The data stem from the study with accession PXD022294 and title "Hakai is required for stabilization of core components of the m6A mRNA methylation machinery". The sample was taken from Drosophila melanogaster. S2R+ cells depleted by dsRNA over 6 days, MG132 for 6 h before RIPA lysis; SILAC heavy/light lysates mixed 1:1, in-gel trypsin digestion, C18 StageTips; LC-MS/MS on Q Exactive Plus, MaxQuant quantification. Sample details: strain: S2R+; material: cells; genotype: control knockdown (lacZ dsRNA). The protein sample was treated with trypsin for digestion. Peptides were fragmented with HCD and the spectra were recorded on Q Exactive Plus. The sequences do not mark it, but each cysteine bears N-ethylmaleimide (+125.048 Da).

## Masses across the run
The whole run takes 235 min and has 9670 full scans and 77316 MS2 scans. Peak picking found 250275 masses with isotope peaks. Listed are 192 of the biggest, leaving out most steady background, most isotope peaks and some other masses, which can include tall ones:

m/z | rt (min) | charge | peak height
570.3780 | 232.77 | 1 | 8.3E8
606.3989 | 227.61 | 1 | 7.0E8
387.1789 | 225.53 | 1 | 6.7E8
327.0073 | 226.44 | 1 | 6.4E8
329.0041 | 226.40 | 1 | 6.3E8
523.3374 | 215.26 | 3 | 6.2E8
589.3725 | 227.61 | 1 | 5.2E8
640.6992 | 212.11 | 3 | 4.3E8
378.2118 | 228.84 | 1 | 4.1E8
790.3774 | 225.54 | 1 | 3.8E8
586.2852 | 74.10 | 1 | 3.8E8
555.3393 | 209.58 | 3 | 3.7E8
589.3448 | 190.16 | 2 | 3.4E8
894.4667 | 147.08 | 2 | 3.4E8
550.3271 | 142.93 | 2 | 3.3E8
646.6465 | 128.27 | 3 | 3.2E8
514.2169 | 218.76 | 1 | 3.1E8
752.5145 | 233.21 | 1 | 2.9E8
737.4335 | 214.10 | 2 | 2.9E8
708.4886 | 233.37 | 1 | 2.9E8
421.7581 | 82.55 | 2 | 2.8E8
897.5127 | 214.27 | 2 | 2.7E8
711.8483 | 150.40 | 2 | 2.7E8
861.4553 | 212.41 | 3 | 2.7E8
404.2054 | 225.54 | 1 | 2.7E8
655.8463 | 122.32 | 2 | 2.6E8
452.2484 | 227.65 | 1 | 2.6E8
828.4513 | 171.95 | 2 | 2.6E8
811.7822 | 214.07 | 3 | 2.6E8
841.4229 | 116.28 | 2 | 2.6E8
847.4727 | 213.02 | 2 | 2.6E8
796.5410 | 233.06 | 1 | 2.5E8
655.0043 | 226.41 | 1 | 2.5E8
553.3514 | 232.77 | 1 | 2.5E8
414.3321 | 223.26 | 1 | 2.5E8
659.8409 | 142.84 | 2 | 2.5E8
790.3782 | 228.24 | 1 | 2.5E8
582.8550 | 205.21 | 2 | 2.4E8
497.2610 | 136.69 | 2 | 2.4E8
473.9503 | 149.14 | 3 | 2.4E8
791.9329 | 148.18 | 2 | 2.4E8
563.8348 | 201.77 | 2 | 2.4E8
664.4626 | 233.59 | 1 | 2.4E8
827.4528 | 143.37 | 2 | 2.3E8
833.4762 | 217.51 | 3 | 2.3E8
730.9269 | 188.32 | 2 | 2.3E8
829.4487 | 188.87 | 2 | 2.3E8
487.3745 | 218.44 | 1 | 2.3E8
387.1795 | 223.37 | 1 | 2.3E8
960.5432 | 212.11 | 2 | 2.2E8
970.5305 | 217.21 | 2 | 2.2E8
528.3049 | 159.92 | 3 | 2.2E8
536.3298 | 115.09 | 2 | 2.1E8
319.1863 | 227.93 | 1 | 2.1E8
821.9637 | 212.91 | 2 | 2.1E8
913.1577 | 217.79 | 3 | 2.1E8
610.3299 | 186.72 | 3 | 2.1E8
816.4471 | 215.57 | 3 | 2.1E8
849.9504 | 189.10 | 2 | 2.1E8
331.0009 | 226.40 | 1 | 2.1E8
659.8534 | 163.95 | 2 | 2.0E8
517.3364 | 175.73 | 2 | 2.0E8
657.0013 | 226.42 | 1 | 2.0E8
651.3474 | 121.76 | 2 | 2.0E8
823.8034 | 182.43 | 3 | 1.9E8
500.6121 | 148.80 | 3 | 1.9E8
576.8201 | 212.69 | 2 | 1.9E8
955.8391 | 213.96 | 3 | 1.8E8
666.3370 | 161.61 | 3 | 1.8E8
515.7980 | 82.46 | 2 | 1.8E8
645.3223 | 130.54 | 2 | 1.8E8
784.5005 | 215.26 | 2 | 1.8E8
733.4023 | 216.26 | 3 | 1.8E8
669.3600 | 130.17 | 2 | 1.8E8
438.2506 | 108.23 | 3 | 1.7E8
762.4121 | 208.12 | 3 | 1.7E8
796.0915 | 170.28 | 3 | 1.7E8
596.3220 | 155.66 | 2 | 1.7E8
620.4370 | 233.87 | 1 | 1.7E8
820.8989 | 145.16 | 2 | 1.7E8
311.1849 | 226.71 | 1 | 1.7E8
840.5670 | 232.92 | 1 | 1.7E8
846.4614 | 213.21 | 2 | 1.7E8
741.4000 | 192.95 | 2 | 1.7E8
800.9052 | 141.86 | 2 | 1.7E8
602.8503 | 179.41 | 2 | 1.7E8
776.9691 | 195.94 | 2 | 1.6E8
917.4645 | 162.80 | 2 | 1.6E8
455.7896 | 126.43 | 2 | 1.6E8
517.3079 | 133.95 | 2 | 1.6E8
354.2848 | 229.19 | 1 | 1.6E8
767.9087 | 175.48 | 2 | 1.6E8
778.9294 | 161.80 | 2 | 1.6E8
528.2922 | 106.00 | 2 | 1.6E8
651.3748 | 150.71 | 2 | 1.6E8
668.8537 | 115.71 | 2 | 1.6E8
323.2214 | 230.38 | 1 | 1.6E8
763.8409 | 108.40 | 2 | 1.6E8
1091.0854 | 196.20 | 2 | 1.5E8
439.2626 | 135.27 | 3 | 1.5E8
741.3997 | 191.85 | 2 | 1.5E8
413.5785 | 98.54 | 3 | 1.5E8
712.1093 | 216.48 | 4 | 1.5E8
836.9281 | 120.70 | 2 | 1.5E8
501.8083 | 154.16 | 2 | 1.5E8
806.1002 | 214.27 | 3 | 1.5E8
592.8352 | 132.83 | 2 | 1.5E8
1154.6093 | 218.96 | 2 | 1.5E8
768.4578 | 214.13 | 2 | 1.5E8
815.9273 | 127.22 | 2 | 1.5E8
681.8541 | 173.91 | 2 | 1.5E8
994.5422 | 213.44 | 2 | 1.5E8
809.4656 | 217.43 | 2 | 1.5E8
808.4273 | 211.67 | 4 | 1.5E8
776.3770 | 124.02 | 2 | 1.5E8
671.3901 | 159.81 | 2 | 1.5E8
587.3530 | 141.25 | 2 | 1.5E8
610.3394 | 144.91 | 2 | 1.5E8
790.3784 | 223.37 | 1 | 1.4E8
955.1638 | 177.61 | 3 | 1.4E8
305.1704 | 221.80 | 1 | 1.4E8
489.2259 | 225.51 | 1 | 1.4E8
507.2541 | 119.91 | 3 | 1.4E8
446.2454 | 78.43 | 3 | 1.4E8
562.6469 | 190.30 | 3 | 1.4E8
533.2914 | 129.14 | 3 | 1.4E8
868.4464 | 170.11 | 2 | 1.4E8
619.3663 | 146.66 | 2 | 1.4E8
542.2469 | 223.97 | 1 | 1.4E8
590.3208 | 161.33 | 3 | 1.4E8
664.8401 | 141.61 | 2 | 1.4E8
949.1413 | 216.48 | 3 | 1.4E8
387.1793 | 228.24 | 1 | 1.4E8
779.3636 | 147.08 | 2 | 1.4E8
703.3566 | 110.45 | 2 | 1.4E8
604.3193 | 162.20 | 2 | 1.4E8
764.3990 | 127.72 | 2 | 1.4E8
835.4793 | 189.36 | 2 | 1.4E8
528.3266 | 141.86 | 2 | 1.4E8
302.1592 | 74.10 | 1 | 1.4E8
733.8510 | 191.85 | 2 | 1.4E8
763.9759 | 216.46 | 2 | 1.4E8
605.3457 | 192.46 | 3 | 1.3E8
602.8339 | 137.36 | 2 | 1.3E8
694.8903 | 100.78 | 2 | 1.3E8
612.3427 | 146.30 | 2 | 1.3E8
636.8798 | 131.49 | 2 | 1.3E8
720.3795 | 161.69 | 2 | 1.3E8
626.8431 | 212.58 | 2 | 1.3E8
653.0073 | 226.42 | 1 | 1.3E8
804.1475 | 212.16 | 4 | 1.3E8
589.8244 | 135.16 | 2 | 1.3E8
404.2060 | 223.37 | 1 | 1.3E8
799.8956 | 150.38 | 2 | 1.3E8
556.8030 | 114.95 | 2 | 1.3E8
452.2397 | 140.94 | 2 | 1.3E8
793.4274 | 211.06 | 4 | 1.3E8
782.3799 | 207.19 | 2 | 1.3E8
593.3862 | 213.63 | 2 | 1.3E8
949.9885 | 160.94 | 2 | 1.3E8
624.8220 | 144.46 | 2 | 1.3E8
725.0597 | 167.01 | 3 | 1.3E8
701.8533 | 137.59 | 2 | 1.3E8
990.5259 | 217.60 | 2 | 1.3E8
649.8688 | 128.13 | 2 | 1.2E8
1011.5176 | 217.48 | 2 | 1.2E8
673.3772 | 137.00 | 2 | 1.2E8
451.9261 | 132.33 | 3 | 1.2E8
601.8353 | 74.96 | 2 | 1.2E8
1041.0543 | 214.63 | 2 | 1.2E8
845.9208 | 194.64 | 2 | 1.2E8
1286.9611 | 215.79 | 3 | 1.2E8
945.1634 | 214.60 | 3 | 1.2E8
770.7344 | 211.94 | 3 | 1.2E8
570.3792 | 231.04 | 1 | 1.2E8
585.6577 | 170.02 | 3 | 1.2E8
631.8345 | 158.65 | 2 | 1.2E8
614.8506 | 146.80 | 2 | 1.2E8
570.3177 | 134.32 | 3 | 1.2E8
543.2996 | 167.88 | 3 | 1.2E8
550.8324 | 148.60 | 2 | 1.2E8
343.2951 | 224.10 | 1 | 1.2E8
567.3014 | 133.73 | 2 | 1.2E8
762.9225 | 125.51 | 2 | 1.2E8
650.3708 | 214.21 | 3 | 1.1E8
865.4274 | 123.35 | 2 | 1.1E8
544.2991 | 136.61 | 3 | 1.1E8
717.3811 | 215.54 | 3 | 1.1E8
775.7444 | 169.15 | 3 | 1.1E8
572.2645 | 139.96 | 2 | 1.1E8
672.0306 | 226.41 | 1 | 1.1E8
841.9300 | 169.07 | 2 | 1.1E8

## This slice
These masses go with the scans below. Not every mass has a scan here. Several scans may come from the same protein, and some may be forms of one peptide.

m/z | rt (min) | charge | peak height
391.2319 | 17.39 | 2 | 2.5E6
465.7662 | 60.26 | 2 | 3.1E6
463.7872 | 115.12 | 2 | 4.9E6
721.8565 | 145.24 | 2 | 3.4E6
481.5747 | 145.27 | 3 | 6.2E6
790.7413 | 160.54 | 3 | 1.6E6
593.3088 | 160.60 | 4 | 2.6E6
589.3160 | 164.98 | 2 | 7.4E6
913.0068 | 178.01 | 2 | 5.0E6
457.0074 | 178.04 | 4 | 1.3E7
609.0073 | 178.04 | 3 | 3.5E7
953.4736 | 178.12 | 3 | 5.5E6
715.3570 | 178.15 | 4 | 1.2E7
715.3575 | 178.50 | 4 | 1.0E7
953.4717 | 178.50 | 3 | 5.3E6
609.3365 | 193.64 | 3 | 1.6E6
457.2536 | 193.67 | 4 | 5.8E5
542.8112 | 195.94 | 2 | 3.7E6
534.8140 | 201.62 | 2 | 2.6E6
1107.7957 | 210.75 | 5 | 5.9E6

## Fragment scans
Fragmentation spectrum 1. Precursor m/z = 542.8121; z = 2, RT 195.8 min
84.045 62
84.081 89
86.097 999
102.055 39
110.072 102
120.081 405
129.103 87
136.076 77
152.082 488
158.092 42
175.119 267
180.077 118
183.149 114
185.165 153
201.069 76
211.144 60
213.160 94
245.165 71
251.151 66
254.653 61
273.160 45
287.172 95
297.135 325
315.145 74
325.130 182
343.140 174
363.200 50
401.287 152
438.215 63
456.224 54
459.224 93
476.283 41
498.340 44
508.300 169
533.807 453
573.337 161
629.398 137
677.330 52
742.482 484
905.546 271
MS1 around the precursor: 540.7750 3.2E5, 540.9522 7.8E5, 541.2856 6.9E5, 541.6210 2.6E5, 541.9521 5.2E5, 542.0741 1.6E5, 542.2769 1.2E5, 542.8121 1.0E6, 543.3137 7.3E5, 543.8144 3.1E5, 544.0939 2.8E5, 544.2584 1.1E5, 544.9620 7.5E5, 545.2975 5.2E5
Putative peptide: [Acetyl]-HYILDLLR (strong, 85%)
From: Protein clueless (clu, A1ZAB5)
Peak assignments:
84.045 62 n/a
84.081 89 n/a
86.097 999 imm(L/I)
102.055 39 n/a
110.072 102 imm(H)
120.081 405 n/a
129.103 87 n/a
136.076 77 imm(Y)
152.082 488 a1
158.092 42 y1-NH3
175.119 267 y1
180.077 118 b1
183.149 114 n/a
185.165 153 n/a
201.069 76 n/a
211.144 60 n/a
213.160 94 n/a
245.165 71 n/a
251.151 66 n/a
254.653 61 n/a
273.160 45 n/a
287.172 95 n/a
297.135 325 n/a
315.145 74 a2
325.130 182 b2-H2O
343.140 174 b2
363.200 50 n/a
401.287 152 y3
438.215 63 b3-H2O
456.224 54 b3
459.224 93 n/a
476.283 41 n/a
498.340 44 n/a
508.300 169 n/a
533.807 453 prec-H2O 2+
573.337 161 n/a
629.398 137 y5
677.330 52 n/a
742.482 484 y6
905.546 271 y7

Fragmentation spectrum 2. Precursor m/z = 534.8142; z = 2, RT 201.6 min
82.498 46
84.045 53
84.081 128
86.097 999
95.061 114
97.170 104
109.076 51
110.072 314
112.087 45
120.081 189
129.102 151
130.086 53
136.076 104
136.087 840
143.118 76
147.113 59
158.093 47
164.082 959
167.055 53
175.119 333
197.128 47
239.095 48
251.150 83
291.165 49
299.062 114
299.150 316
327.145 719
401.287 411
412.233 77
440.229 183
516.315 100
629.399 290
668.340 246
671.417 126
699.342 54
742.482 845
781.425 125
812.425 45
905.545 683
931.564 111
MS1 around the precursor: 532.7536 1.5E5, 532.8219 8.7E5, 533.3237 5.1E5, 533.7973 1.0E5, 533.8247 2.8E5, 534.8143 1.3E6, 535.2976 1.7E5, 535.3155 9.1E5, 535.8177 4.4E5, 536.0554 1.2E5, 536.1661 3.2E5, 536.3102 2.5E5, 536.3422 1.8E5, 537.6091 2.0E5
Against scan 1, this peptide measures about 16.00 Da lighter. Shared peaks include that scan's y1, y3, y5, y6 and y7. Moved by the same mass: scan 1's b1 to 164.082, b2 to 327.145, b3 to 440.229.
Putative peptide: [Delta:H(2)C(2)]-HYILDLLR (strong, 85%)
From: Protein clueless (clu, A1ZAB5)
Peak assignments:
82.498 46 n/a
84.045 53 n/a
84.081 128 n/a
86.097 999 imm(L/I)
95.061 114 n/a
97.170 104 n/a
109.076 51 n/a
110.072 314 imm(H)
112.087 45 imm(R-NH3)
120.081 189 n/a
129.102 151 n/a
130.086 53 n/a
136.076 104 imm(Y)
136.087 840 a1
143.118 76 n/a
147.113 59 n/a
158.093 47 y1-NH3
164.082 959 b1
167.055 53 n/a
175.119 333 y1
197.128 47 n/a
239.095 48 n/a
251.150 83 n/a
291.165 49 n/a
299.062 114 n/a
299.150 316 a2
327.145 719 b2
401.287 411 y3
412.233 77 a3
440.229 183 b3
516.315 100 y4
629.399 290 y5
668.340 246 b5
671.417 126 n/a
699.342 54 n/a
742.482 845 y6
781.425 125 b6
812.425 45 n/a
905.545 683 y7
931.564 111 n/a

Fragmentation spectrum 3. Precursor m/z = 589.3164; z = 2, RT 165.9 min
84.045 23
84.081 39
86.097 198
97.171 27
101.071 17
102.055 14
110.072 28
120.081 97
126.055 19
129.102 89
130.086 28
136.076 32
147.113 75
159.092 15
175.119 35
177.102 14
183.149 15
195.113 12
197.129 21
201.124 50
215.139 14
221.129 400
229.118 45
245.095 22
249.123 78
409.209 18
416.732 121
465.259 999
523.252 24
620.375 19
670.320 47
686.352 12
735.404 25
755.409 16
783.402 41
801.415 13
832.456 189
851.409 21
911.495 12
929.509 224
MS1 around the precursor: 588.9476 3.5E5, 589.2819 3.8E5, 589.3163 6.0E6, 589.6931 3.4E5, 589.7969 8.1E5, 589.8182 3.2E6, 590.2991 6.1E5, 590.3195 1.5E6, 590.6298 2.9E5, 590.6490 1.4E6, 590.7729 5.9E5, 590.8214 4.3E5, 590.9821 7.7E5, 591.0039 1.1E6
Putative peptide: TFPPDVNFLK (very strong, 99%)
From: Protein clueless (clu, A1ZAB5)
Peak assignments:
84.045 23 n/a
84.081 39 imm(K-NH3)
86.097 198 imm(L/I)
97.171 27 n/a
101.071 17 n/a
102.055 14 n/a
110.072 28 n/a
120.081 97 imm(F)
126.055 19 n/a
129.102 89 y1-H2O
130.086 28 y1-NH3
136.076 32 n/a
147.113 75 y1
159.092 15 n/a
175.119 35 n/a
177.102 14 n/a
183.149 15 n/a
195.113 12 internal PP
197.129 21 n/a
201.124 50 n/a
215.139 14 n/a
221.129 400 a2
229.118 45 n/a
245.095 22 n/a
249.123 78 b2
409.209 18 internal PPDV
416.732 121 y7 2+
465.259 999 y8 2+
523.252 24 internal PPDVN
620.375 19 y5
670.320 47 internal PPDVNF
686.352 12 internal PDVNFL
735.404 25 y6
755.409 16 n/a
783.402 41 n/a
801.415 13 n/a
832.456 189 y7
851.409 21 n/a
911.495 12 y8-H2O
929.509 224 y8

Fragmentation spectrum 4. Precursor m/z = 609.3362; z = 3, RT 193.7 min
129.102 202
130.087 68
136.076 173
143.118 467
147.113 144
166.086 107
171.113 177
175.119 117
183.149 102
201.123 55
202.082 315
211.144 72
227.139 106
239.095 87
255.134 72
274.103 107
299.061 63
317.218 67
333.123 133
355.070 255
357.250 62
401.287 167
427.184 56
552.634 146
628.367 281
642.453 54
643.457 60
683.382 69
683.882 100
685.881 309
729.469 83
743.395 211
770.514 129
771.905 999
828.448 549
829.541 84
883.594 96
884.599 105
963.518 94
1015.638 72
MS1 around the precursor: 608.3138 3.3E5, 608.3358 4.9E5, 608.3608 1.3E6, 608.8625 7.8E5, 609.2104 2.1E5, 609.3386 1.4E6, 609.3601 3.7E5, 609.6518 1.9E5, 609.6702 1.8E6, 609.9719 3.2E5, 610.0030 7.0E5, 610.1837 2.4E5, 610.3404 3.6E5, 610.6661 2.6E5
Putative peptide: GIIGN[Deamidated]DGRHYILDLLR (strong, 90%)
From: Protein clueless (clu, A1ZAB5)
Peak assignments:
129.102 202 n/a
130.087 68 n/a
136.076 173 imm(Y)
143.118 467 a2
147.113 144 n/a
166.086 107 n/a
171.113 177 b2
175.119 117 y1
183.149 102 n/a
201.123 55 n/a
202.082 315 n/a
211.144 72 n/a
227.139 106 n/a
239.095 87 n/a
255.134 72 n/a
274.103 107 n/a
299.061 63 n/a
317.218 67 n/a
333.123 133 n/a
355.070 255 n/a
357.250 62 n/a
401.287 167 y3
427.184 56 n/a
552.634 146 y14 3+
628.367 281 y10 2+
642.453 54 n/a
643.457 60 n/a
683.382 69 n/a
683.882 100 n/a
685.881 309 y11 2+
729.469 83 n/a
743.395 211 y12 2+
770.514 129 n/a
771.905 999 y13 2+
828.448 549 y14 2+
829.541 84 n/a
883.594 96 n/a
884.599 105 n/a
963.518 94 n/a
1015.638 72 n/a

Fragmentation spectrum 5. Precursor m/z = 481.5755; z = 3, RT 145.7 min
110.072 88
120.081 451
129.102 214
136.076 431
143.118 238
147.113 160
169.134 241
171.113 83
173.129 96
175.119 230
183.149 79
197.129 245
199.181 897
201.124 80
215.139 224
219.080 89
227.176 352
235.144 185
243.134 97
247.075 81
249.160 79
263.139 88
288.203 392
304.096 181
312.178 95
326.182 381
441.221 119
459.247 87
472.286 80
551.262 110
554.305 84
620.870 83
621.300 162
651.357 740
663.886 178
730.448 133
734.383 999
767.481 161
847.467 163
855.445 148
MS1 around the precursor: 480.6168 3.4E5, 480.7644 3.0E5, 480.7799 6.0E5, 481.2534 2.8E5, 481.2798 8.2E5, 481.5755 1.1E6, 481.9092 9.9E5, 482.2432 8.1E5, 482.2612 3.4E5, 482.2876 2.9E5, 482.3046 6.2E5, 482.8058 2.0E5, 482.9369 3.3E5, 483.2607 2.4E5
Putative peptide: ELVDMGFPIEHR (very strong, 99%)
From: Protein clueless (clu, A1ZAB5)
Peak assignments:
110.072 88 imm(H)
120.081 451 imm(F)
129.102 214 n/a
136.076 431 n/a
143.118 238 n/a
147.113 160 n/a
169.134 241 n/a
171.113 83 n/a
173.129 96 n/a
175.119 230 y1
183.149 79 n/a
197.129 245 n/a
199.181 897 n/a
201.124 80 n/a
215.139 224 a2
219.080 89 n/a
227.176 352 n/a
235.144 185 n/a
243.134 97 b2
247.075 81 n/a
249.160 79 n/a
263.139 88 n/a
288.203 392 n/a
304.096 181 internal DMG
312.178 95 y2
326.182 381 y5 2+
441.221 119 y3
459.247 87 n/a
472.286 80 n/a
551.262 110 y9 2+
554.305 84 y4
620.870 83 n/a
621.300 162 n/a
651.357 740 y5
663.886 178 n/a
730.448 133 n/a
734.383 999 n/a
767.481 161 n/a
847.467 163 n/a
855.445 148 y7

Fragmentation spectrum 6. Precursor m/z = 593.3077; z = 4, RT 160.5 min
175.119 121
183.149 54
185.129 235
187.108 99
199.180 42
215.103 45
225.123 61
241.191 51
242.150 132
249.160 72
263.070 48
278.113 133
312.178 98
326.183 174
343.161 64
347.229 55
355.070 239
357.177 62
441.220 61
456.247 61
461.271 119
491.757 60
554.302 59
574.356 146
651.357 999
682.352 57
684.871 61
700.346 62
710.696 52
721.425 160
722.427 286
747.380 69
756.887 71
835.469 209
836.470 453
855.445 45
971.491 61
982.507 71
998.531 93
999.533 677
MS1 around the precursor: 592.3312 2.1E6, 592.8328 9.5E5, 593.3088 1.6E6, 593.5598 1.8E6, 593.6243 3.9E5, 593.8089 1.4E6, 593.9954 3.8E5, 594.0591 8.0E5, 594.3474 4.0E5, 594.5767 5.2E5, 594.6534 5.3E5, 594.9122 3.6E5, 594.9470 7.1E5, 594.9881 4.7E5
Against scan 5, this peptide measures about 927.50 Da heavier. The peaks in common include scan 5's y1, y2, y3, y4, y5, y5 2+ and y7.
Putative peptide: LQDVQLSKELVDM[Oxidation]GFPIEHR (very strong, 99%)
From: Protein clueless (clu, A1ZAB5)
Peak assignments:
175.119 121 y1
183.149 54 n/a
185.129 235 n/a
187.108 99 n/a
199.180 42 n/a
215.103 45 n/a
225.123 61 b2-NH3
241.191 51 n/a
242.150 132 b2
249.160 72 n/a
263.070 48 n/a
278.113 133 n/a
312.178 98 y2
326.183 174 y5 2+
343.161 64 internal QDV
347.229 55 n/a
355.070 239 n/a
357.177 62 b3
441.220 61 y3
456.247 61 b4
461.271 119 n/a
491.757 60 n/a
554.302 59 y4
574.356 146 n/a
651.357 999 y5
682.352 57 n/a
684.871 61 b12 2+
700.346 62 n/a
710.696 52 n/a
721.425 160 n/a
722.427 286 n/a
747.380 69 n/a
756.887 71 n/a
835.469 209 n/a
836.470 453 n/a
855.445 45 y7
971.491 61 n/a
982.507 71 n/a
998.531 93 n/a
999.533 677 n/a
Another precursor seems to contribute: ALYNFLNTVK, 2+, precursor 591.83. Ions: b2 = 185.129 | y3 = 347.229 | y4 = 461.271 | y5 = 574.356 | y6 = 721.425 | y7 = 835.469 | y8 = 998.531

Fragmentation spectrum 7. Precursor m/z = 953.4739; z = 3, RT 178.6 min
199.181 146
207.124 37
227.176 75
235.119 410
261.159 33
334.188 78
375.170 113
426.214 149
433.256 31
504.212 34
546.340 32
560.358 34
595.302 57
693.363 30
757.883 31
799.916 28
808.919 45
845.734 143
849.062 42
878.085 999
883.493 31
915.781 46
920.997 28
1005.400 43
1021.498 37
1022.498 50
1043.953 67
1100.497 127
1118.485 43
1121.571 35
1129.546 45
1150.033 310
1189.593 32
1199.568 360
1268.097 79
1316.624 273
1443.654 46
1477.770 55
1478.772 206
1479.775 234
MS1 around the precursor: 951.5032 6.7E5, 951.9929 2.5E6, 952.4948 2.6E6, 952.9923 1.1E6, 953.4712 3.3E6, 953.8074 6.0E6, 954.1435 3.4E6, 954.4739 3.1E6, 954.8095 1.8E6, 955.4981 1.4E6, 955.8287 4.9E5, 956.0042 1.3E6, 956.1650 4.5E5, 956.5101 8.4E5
Putative peptide: ILPHVVLNERDEPVELCSSVECK (very strong, 99%)
From: Protein clueless (clu, A1ZAB5)
Peak assignments:
199.181 146 a2
207.124 37 n/a
227.176 75 b2
235.119 410 n/a
261.159 33 n/a
334.188 78 internal PHV
375.170 113 y2
426.214 149 n/a
433.256 31 internal PHVV
504.212 34 y3
546.340 32 internal PHVVL
560.358 34 b5
595.302 57 n/a
693.363 30 n/a
757.883 31 n/a
799.916 28 n/a
808.919 45 n/a
845.734 143 y20 3+
849.062 42 n/a
878.085 999 y21 3+
883.493 31 n/a
915.781 46 y22 3+
920.997 28 n/a
1005.400 43 y7
1021.498 37 n/a
1022.498 50 n/a
1043.953 67 y16 2+
1100.497 127 y17 2+
1118.485 43 y8
1121.571 35 n/a
1129.546 45 n/a
1150.033 310 y18 2+
1189.593 32 n/a
1199.568 360 y19 2+
1268.097 79 y20 2+
1316.624 273 y21 2+
1443.654 46 y11
1477.770 55 n/a
1478.772 206 n/a
1479.775 234 n/a

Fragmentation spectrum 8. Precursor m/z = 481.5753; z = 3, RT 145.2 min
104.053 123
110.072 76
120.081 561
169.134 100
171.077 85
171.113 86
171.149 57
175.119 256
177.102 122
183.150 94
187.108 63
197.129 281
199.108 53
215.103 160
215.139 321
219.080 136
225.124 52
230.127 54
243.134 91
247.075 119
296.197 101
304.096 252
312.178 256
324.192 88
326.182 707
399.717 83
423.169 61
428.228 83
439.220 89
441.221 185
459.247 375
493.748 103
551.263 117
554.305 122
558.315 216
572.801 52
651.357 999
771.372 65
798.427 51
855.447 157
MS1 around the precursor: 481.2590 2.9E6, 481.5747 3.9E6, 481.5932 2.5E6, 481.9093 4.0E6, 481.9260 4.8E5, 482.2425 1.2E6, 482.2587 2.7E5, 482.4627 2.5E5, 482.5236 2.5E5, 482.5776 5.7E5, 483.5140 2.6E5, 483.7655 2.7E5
The same precursor as scan 5 and at about the same time. Shared peaks include that scan's y1, y2, y3, y4, y5, y5 2+, y7 and y9 2+.
Putative peptide: ELVDMGFPIEHR (very strong, 99%)
From: Protein clueless (clu, A1ZAB5)
Peak assignments:
104.053 123 imm(M)
110.072 76 imm(H)
120.081 561 imm(F)
169.134 100 n/a
171.077 85 n/a
171.113 86 n/a
171.149 57 n/a
175.119 256 y1
177.102 122 n/a
183.150 94 n/a
187.108 63 internal VD-CO
197.129 281 n/a
199.108 53 n/a
215.103 160 internal VD
215.139 321 a2
219.080 136 internal DM-CO
225.124 52 b2-H2O
230.127 54 n/a
243.134 91 b2
247.075 119 internal DM
296.197 101 n/a
304.096 252 internal DMG
312.178 256 y2
324.192 88 b3-H2O
326.182 707 y5 2+
399.717 83 y6 2+
423.169 61 n/a
428.228 83 y7 2+
439.220 89 b4-H2O
441.221 185 y3
459.247 375 n/a
493.748 103 y8 2+
551.263 117 y9 2+
554.305 122 y4
558.315 216 n/a
572.801 52 n/a
651.357 999 y5
771.372 65 n/a
798.427 51 y6
855.447 157 y7

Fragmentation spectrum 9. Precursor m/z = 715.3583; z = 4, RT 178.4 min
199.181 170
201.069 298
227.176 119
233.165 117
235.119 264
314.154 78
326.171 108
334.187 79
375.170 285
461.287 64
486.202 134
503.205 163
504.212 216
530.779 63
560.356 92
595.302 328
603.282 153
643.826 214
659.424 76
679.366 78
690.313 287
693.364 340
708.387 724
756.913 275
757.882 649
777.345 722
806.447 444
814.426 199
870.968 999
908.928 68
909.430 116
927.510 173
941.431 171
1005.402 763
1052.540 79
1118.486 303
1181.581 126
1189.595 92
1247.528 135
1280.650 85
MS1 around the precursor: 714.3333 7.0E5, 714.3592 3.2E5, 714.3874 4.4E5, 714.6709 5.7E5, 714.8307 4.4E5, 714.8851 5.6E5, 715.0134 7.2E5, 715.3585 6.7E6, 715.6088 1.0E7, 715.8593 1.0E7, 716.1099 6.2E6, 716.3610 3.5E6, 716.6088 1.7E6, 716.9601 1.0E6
The same neutral mass as scan 7, in a different charge state and at about the same time. Shared peaks include that scan's b2, b5, y2, y3, y7 and y8.
Putative peptide: ILPHVVLNERDEPVELCSSVECK (very strong, 99%)
From: Protein clueless (clu, A1ZAB5)
Peak assignments:
199.181 170 a2
201.069 298 n/a
227.176 119 b2
233.165 117 n/a
235.119 264 internal PH
314.154 78 n/a
326.171 108 internal EPV
334.187 79 internal PHV
375.170 285 y2
461.287 64 b4
486.202 134 y3-H2O
503.205 163 y7 2+
504.212 216 y3
530.779 63 n/a
560.356 92 b5
595.302 328 n/a
603.282 153 y4
643.826 214 n/a
659.424 76 b6
679.366 78 n/a
690.313 287 y5
693.364 340 n/a
708.387 724 b12 2+
756.913 275 b13 2+
757.882 649 n/a
777.345 722 y6
806.447 444 b14 2+
814.426 199 n/a
870.968 999 b15 2+
908.928 68 n/a
909.430 116 n/a
927.510 173 b16 2+
941.431 171 n/a
1005.402 763 y7
1052.540 79 n/a
1118.486 303 y8
1181.581 126 n/a
1189.595 92 n/a
1247.528 135 y9
1280.650 85 n/a

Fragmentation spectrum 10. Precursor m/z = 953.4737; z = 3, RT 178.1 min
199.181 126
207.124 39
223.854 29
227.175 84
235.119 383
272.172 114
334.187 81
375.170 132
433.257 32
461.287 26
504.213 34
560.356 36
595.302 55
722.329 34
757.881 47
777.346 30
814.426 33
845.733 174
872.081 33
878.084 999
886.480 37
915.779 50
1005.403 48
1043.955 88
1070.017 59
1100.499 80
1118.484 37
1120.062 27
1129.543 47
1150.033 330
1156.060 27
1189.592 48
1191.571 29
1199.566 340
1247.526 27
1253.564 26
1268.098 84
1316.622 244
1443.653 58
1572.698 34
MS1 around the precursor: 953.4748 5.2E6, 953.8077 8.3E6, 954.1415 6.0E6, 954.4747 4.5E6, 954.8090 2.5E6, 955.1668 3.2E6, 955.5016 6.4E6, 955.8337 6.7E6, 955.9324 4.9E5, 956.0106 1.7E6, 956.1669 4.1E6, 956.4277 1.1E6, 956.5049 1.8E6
Same precursor as scan 7 and at about the same time. Recurring here: scan 7's y17 2+, y18 2+, y19 2+, y20 2+, y20 3+, y21 2+, y21 3+ and y22 3+.
Putative peptide: ILPHVVLNERDEPVELCSSVECK (very strong, 99%)
From: Protein clueless (clu, A1ZAB5)
Peak assignments:
199.181 126 a2
207.124 39 internal PH-CO
223.854 29 n/a
227.175 84 b2
235.119 383 internal PH
272.172 114 n/a
334.187 81 internal PHV
375.170 132 y2
433.257 32 internal PHVV
461.287 26 b4
504.213 34 y3
560.356 36 b5
595.302 55 n/a
722.329 34 y11 2+
757.881 47 n/a
777.346 30 y6
814.426 33 n/a
845.733 174 y20 3+
872.081 33 n/a
878.084 999 y21 3+
886.480 37 n/a
915.779 50 y22 3+
1005.403 48 y7
1043.955 88 y16 2+
1070.017 59 n/a
1100.499 80 y17 2+
1118.484 37 y8
1120.062 27 b19-NH3 2+
1129.543 47 n/a
1150.033 330 y18 2+
1156.060 27 n/a
1189.592 48 n/a
1191.571 29 n/a
1199.566 340 y19 2+
1247.526 27 y9
1253.564 26 n/a
1268.098 84 y20 2+
1316.622 244 y21 2+
1443.653 58 y11
1572.698 34 y12

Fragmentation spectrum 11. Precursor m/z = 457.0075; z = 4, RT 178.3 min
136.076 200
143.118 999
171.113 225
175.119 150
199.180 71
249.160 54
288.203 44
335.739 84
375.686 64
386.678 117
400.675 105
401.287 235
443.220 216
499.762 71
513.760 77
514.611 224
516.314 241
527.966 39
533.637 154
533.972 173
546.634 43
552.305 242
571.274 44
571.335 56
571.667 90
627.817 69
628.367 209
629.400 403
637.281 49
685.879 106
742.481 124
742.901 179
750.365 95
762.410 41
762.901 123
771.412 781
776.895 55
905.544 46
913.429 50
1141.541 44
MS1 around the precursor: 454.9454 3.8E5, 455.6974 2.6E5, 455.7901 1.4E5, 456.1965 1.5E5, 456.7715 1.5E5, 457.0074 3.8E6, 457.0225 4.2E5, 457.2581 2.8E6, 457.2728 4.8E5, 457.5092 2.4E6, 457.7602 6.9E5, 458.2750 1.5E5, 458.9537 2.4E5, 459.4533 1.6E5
Against scan 4, this peptide measures about 0.99 Da lighter. Recurring here: that scan's b2, y1, y3, y10 2+ and y11 2+. Shifted by that mass, divided by the ion's charge: scan 4's y12 2+ to 742.901, y13 2+ to 771.412, y14 3+ to 552.305.
Putative peptide: GIIGNDGRHYILDLLR (very strong, 99%)
From: Protein clueless (clu, A1ZAB5)
Peak assignments:
136.076 200 imm(Y)
143.118 999 a2
171.113 225 b2
175.119 150 y1
199.180 71 n/a
249.160 54 n/a
288.203 44 y2
335.739 84 n/a
375.686 64 n/a
386.678 117 n/a
400.675 105 n/a
401.287 235 y3
443.220 216 n/a
499.762 71 n/a
513.760 77 n/a
514.611 224 y13 3+
516.314 241 y4
527.966 39 n/a
533.637 154 n/a
533.972 173 n/a
546.634 43 n/a
552.305 242 y14 3+
571.274 44 n/a
571.335 56 n/a
571.667 90 n/a
627.817 69 n/a
628.367 209 y10 2+
629.400 403 y5
637.281 49 n/a
685.879 106 y11 2+
742.481 124 y6
742.901 179 y12 2+
750.365 95 n/a
762.410 41 y13-H2O 2+
762.901 123 y13-NH3 2+
771.412 781 y13 2+
776.895 55 n/a
905.544 46 y7
913.429 50 n/a
1141.541 44 n/a

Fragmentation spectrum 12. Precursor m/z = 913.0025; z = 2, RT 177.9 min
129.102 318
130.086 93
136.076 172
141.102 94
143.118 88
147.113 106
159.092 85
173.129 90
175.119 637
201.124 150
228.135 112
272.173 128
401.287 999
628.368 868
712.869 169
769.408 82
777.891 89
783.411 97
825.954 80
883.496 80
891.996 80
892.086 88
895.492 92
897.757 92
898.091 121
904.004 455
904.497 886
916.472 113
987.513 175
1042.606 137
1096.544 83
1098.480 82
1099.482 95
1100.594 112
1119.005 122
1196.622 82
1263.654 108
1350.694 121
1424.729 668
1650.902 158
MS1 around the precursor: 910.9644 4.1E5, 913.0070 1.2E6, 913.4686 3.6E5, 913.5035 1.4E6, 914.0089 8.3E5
The same neutral mass as scan 11, at another charge and at about the same time. Shared peaks include that scan's y1, y3 and y10 2+.
Putative peptide: GIIGNDGRHYILDLLR (strong, 90%)
From: Protein clueless (clu, A1ZAB5)
Peak assignments:
129.102 318 n/a
130.086 93 n/a
136.076 172 imm(Y)
141.102 94 n/a
143.118 88 a2
147.113 106 n/a
159.092 85 n/a
173.129 90 n/a
175.119 637 y1
201.124 150 n/a
228.135 112 n/a
272.173 128 n/a
401.287 999 y3
628.368 868 y10 2+
712.869 169 b13 2+
769.408 82 b14 2+
777.891 89 n/a
783.411 97 b8
825.954 80 b15 2+
883.496 80 n/a
891.996 80 n/a
892.086 88 n/a
895.492 92 n/a
897.757 92 n/a
898.091 121 n/a
904.004 455 prec-H2O 2+
904.497 886 prec-NH3 2+
916.472 113 n/a
987.513 175 n/a
1042.606 137 y8
1096.544 83 n/a
1098.480 82 n/a
1099.482 95 n/a
1100.594 112 n/a
1119.005 122 n/a
1196.622 82 b11
1263.654 108 n/a
1350.694 121 n/a
1424.729 668 b13
1650.902 158 b15
Another precursor seems to contribute: FGVTASYLANADDLQIK, 2+, precursor 913.47. Ions: y1 = 147.113 | y8 = 916.472 | y9 = 987.513 | y10 = 1100.594 | y11 = 1263.654 | y12 = 1350.694

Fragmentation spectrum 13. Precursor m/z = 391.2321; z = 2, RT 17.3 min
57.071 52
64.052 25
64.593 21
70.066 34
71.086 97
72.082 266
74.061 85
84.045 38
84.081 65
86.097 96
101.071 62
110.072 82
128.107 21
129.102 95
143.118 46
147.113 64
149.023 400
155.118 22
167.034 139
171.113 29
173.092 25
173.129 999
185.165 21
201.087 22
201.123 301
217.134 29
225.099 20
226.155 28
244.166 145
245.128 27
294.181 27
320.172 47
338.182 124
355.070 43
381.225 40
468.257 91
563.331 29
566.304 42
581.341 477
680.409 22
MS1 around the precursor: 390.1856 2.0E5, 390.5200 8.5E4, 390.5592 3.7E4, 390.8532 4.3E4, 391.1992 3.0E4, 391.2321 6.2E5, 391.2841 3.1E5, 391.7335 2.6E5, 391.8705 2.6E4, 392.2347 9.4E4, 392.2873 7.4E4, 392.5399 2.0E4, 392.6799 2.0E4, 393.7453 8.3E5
Putative peptide: TVLSHPK (very strong, 99%)
From: Protein clueless (clu, A1ZAB5)
Peak assignments:
57.071 52 n/a
64.052 25 n/a
64.593 21 n/a
70.066 34 imm(P)
71.086 97 n/a
72.082 266 imm(V)
74.061 85 a1
84.045 38 n/a
84.081 65 imm(K-NH3)
86.097 96 imm(L/I)
101.071 62 n/a
110.072 82 imm(H)
128.107 21 n/a
129.102 95 y1-H2O
143.118 46 n/a
147.113 64 y1
149.023 400 n/a
155.118 22 n/a
167.034 139 n/a
171.113 29 n/a
173.092 25 n/a
173.129 999 a2
185.165 21 n/a
201.087 22 n/a
201.123 301 b2
217.134 29 n/a
225.099 20 internal SH
226.155 28 y2-H2O
244.166 145 y2
245.128 27 n/a
294.181 27 n/a
320.172 47 internal LSH-H2O
338.182 124 internal LSH
355.070 43 n/a
381.225 40 y3
468.257 91 y4
563.331 29 y5-H2O
566.304 42 n/a
581.341 477 y5
680.409 22 y6

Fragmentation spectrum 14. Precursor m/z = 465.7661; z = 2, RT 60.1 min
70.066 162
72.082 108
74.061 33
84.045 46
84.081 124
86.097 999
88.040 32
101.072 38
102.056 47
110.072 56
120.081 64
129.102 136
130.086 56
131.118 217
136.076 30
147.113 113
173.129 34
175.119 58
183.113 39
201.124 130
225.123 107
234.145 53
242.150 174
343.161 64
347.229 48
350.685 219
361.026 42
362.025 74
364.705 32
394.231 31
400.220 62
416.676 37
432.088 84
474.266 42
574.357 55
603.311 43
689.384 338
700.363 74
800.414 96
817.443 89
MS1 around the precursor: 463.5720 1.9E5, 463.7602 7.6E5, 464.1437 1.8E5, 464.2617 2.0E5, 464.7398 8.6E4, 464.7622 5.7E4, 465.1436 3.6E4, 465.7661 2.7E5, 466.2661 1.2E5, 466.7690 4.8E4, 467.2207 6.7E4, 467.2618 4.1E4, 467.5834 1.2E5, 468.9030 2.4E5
Putative peptide: LQDVQLSK (very strong, 99%)
From: Protein clueless (clu, A1ZAB5)
Peak assignments:
70.066 162 n/a
72.082 108 imm(V)
74.061 33 n/a
84.045 46 imm(Q-NH3)
84.081 124 imm(K-NH3)
86.097 999 imm(L/I)
88.040 32 imm(D)
101.072 38 imm(Q)
102.056 47 n/a
110.072 56 n/a
120.081 64 n/a
129.102 136 y1-H2O
130.086 56 y1-NH3
131.118 217 n/a
136.076 30 n/a
147.113 113 y1
173.129 34 internal LS-CO
175.119 58 n/a
183.113 39 internal LS-H2O
201.124 130 internal LS
225.123 107 b2-NH3
234.145 53 y2
242.150 174 b2
343.161 64 internal QDV
347.229 48 y3
350.685 219 n/a
361.026 42 n/a
362.025 74 n/a
364.705 32 n/a
394.231 31 n/a
400.220 62 y7-H2O 2+
416.676 37 n/a
432.088 84 n/a
474.266 42 n/a
574.357 55 y5
603.311 43 n/a
689.384 338 y6
700.363 74 n/a
800.414 96 y7-NH3
817.443 89 y7

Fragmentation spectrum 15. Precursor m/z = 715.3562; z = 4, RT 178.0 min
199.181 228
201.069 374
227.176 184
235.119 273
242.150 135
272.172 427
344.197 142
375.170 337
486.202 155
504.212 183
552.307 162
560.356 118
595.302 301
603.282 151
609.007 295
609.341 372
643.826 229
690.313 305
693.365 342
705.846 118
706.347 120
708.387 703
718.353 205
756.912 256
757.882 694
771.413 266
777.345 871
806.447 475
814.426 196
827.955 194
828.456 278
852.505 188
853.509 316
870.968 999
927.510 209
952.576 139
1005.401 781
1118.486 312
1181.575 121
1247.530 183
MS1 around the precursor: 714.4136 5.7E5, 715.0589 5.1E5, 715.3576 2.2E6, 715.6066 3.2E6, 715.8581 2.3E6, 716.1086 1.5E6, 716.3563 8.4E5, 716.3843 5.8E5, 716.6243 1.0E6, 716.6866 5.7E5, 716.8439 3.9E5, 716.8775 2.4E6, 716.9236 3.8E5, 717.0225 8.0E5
Same neutral mass as scan 10, at another charge and at about the same time. Shared peaks include scan 10's b2, b5, y2, y3, y6, y7, y8 and y9.
Putative peptide: ILPHVVLNERDEPVELCSSVECK (very strong, 99%)
From: Protein clueless (clu, A1ZAB5)
Peak assignments:
199.181 228 a2
201.069 374 n/a
227.176 184 b2
235.119 273 internal PH
242.150 135 n/a
272.172 427 n/a
344.197 142 n/a
375.170 337 y2
486.202 155 y3-H2O
504.212 183 y3
552.307 162 n/a
560.356 118 b5
595.302 301 n/a
603.282 151 y4
609.007 295 n/a
609.341 372 n/a
643.826 229 n/a
690.313 305 y5
693.365 342 n/a
705.846 118 n/a
706.347 120 n/a
708.387 703 b12 2+
718.353 205 n/a
756.912 256 b13 2+
757.882 694 n/a
771.413 266 n/a
777.345 871 y6
806.447 475 b14 2+
814.426 196 n/a
827.955 194 n/a
828.456 278 n/a
852.505 188 n/a
853.509 316 n/a
870.968 999 b15 2+
927.510 209 b16 2+
952.576 139 n/a
1005.401 781 y7
1118.486 312 y8
1181.575 121 n/a
1247.530 183 y9

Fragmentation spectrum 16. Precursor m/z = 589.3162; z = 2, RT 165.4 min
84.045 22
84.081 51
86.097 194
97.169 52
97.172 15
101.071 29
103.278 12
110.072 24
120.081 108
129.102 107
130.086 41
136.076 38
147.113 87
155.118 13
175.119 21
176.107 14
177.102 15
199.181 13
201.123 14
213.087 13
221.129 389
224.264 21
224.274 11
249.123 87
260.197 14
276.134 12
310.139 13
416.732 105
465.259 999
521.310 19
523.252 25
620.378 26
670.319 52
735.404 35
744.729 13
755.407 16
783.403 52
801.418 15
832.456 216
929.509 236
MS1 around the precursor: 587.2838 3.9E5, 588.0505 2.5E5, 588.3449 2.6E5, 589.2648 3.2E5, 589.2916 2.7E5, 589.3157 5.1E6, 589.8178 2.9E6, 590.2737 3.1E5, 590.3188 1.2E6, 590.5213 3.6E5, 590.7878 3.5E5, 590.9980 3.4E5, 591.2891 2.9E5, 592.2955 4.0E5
Same precursor as scan 3. Recurring here: that scan's b2, y1, y5, y6, y7, y7 2+, y8 and y8 2+.
Putative peptide: TFPPDVNFLK (very strong, 99%)
From: Protein clueless (clu, A1ZAB5)
Peak assignments:
84.045 22 n/a
84.081 51 imm(K-NH3)
86.097 194 imm(L/I)
97.169 52 n/a
97.172 15 n/a
101.071 29 n/a
103.278 12 n/a
110.072 24 n/a
120.081 108 imm(F)
129.102 107 y1-H2O
130.086 41 y1-NH3
136.076 38 n/a
147.113 87 y1
155.118 13 n/a
175.119 21 n/a
176.107 14 n/a
177.102 15 n/a
199.181 13 n/a
201.123 14 n/a
213.087 13 internal PD
221.129 389 a2
224.264 21 n/a
224.274 11 n/a
249.123 87 b2
260.197 14 y2
276.134 12 n/a
310.139 13 internal PPD
416.732 105 y7 2+
465.259 999 y8 2+
521.310 19 y4
523.252 25 internal PPDVN
620.378 26 y5
670.319 52 internal PPDVNF
735.404 35 y6
744.729 13 n/a
755.407 16 n/a
783.403 52 n/a
801.418 15 n/a
832.456 216 y7
929.509 236 y8

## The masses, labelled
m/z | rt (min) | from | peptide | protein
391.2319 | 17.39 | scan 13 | TVLSHPK | clu
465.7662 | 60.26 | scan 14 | LQDVQLSK | clu
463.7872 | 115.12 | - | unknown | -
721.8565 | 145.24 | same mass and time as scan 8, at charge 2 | ELVDMGFPIEHR | clu
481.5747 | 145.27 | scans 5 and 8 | ELVDMGFPIEHR | clu
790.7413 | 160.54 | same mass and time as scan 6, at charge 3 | LQDVQLSKELVDM[Oxidation]GFPIEHR | clu
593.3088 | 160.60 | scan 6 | LQDVQLSKELVDM[Oxidation]GFPIEHR | clu
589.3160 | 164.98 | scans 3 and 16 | TFPPDVNFLK | clu
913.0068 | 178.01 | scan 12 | GIIGNDGRHYILDLLR | clu
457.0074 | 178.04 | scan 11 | GIIGNDGRHYILDLLR | clu
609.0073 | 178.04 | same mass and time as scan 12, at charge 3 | GIIGNDGRHYILDLLR | clu
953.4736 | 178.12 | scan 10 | ILPHVVLNERDEPVELCSSVECK | clu
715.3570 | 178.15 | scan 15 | ILPHVVLNERDEPVELCSSVECK | clu
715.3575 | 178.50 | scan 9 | ILPHVVLNERDEPVELCSSVECK | clu
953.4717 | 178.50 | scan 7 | ILPHVVLNERDEPVELCSSVECK | clu
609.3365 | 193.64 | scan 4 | GIIGN[Deamidated]DGRHYILDLLR | clu
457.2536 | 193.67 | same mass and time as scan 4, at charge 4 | GIIGN[Deamidated]DGRHYILDLLR | clu
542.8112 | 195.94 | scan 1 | [Acetyl]-HYILDLLR | clu
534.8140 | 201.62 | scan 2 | [Delta:H(2)C(2)]-HYILDLLR | clu
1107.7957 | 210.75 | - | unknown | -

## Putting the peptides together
- Scans 1, 2, 3, 4, 5, 6, 7, 8, 9, 10, 11, 12, 13, 14, 15 and 16: 8 peptides of Protein clueless (clu, A1ZAB5). These scans cover residues 599-605 and 619-687 of its 1448 residues.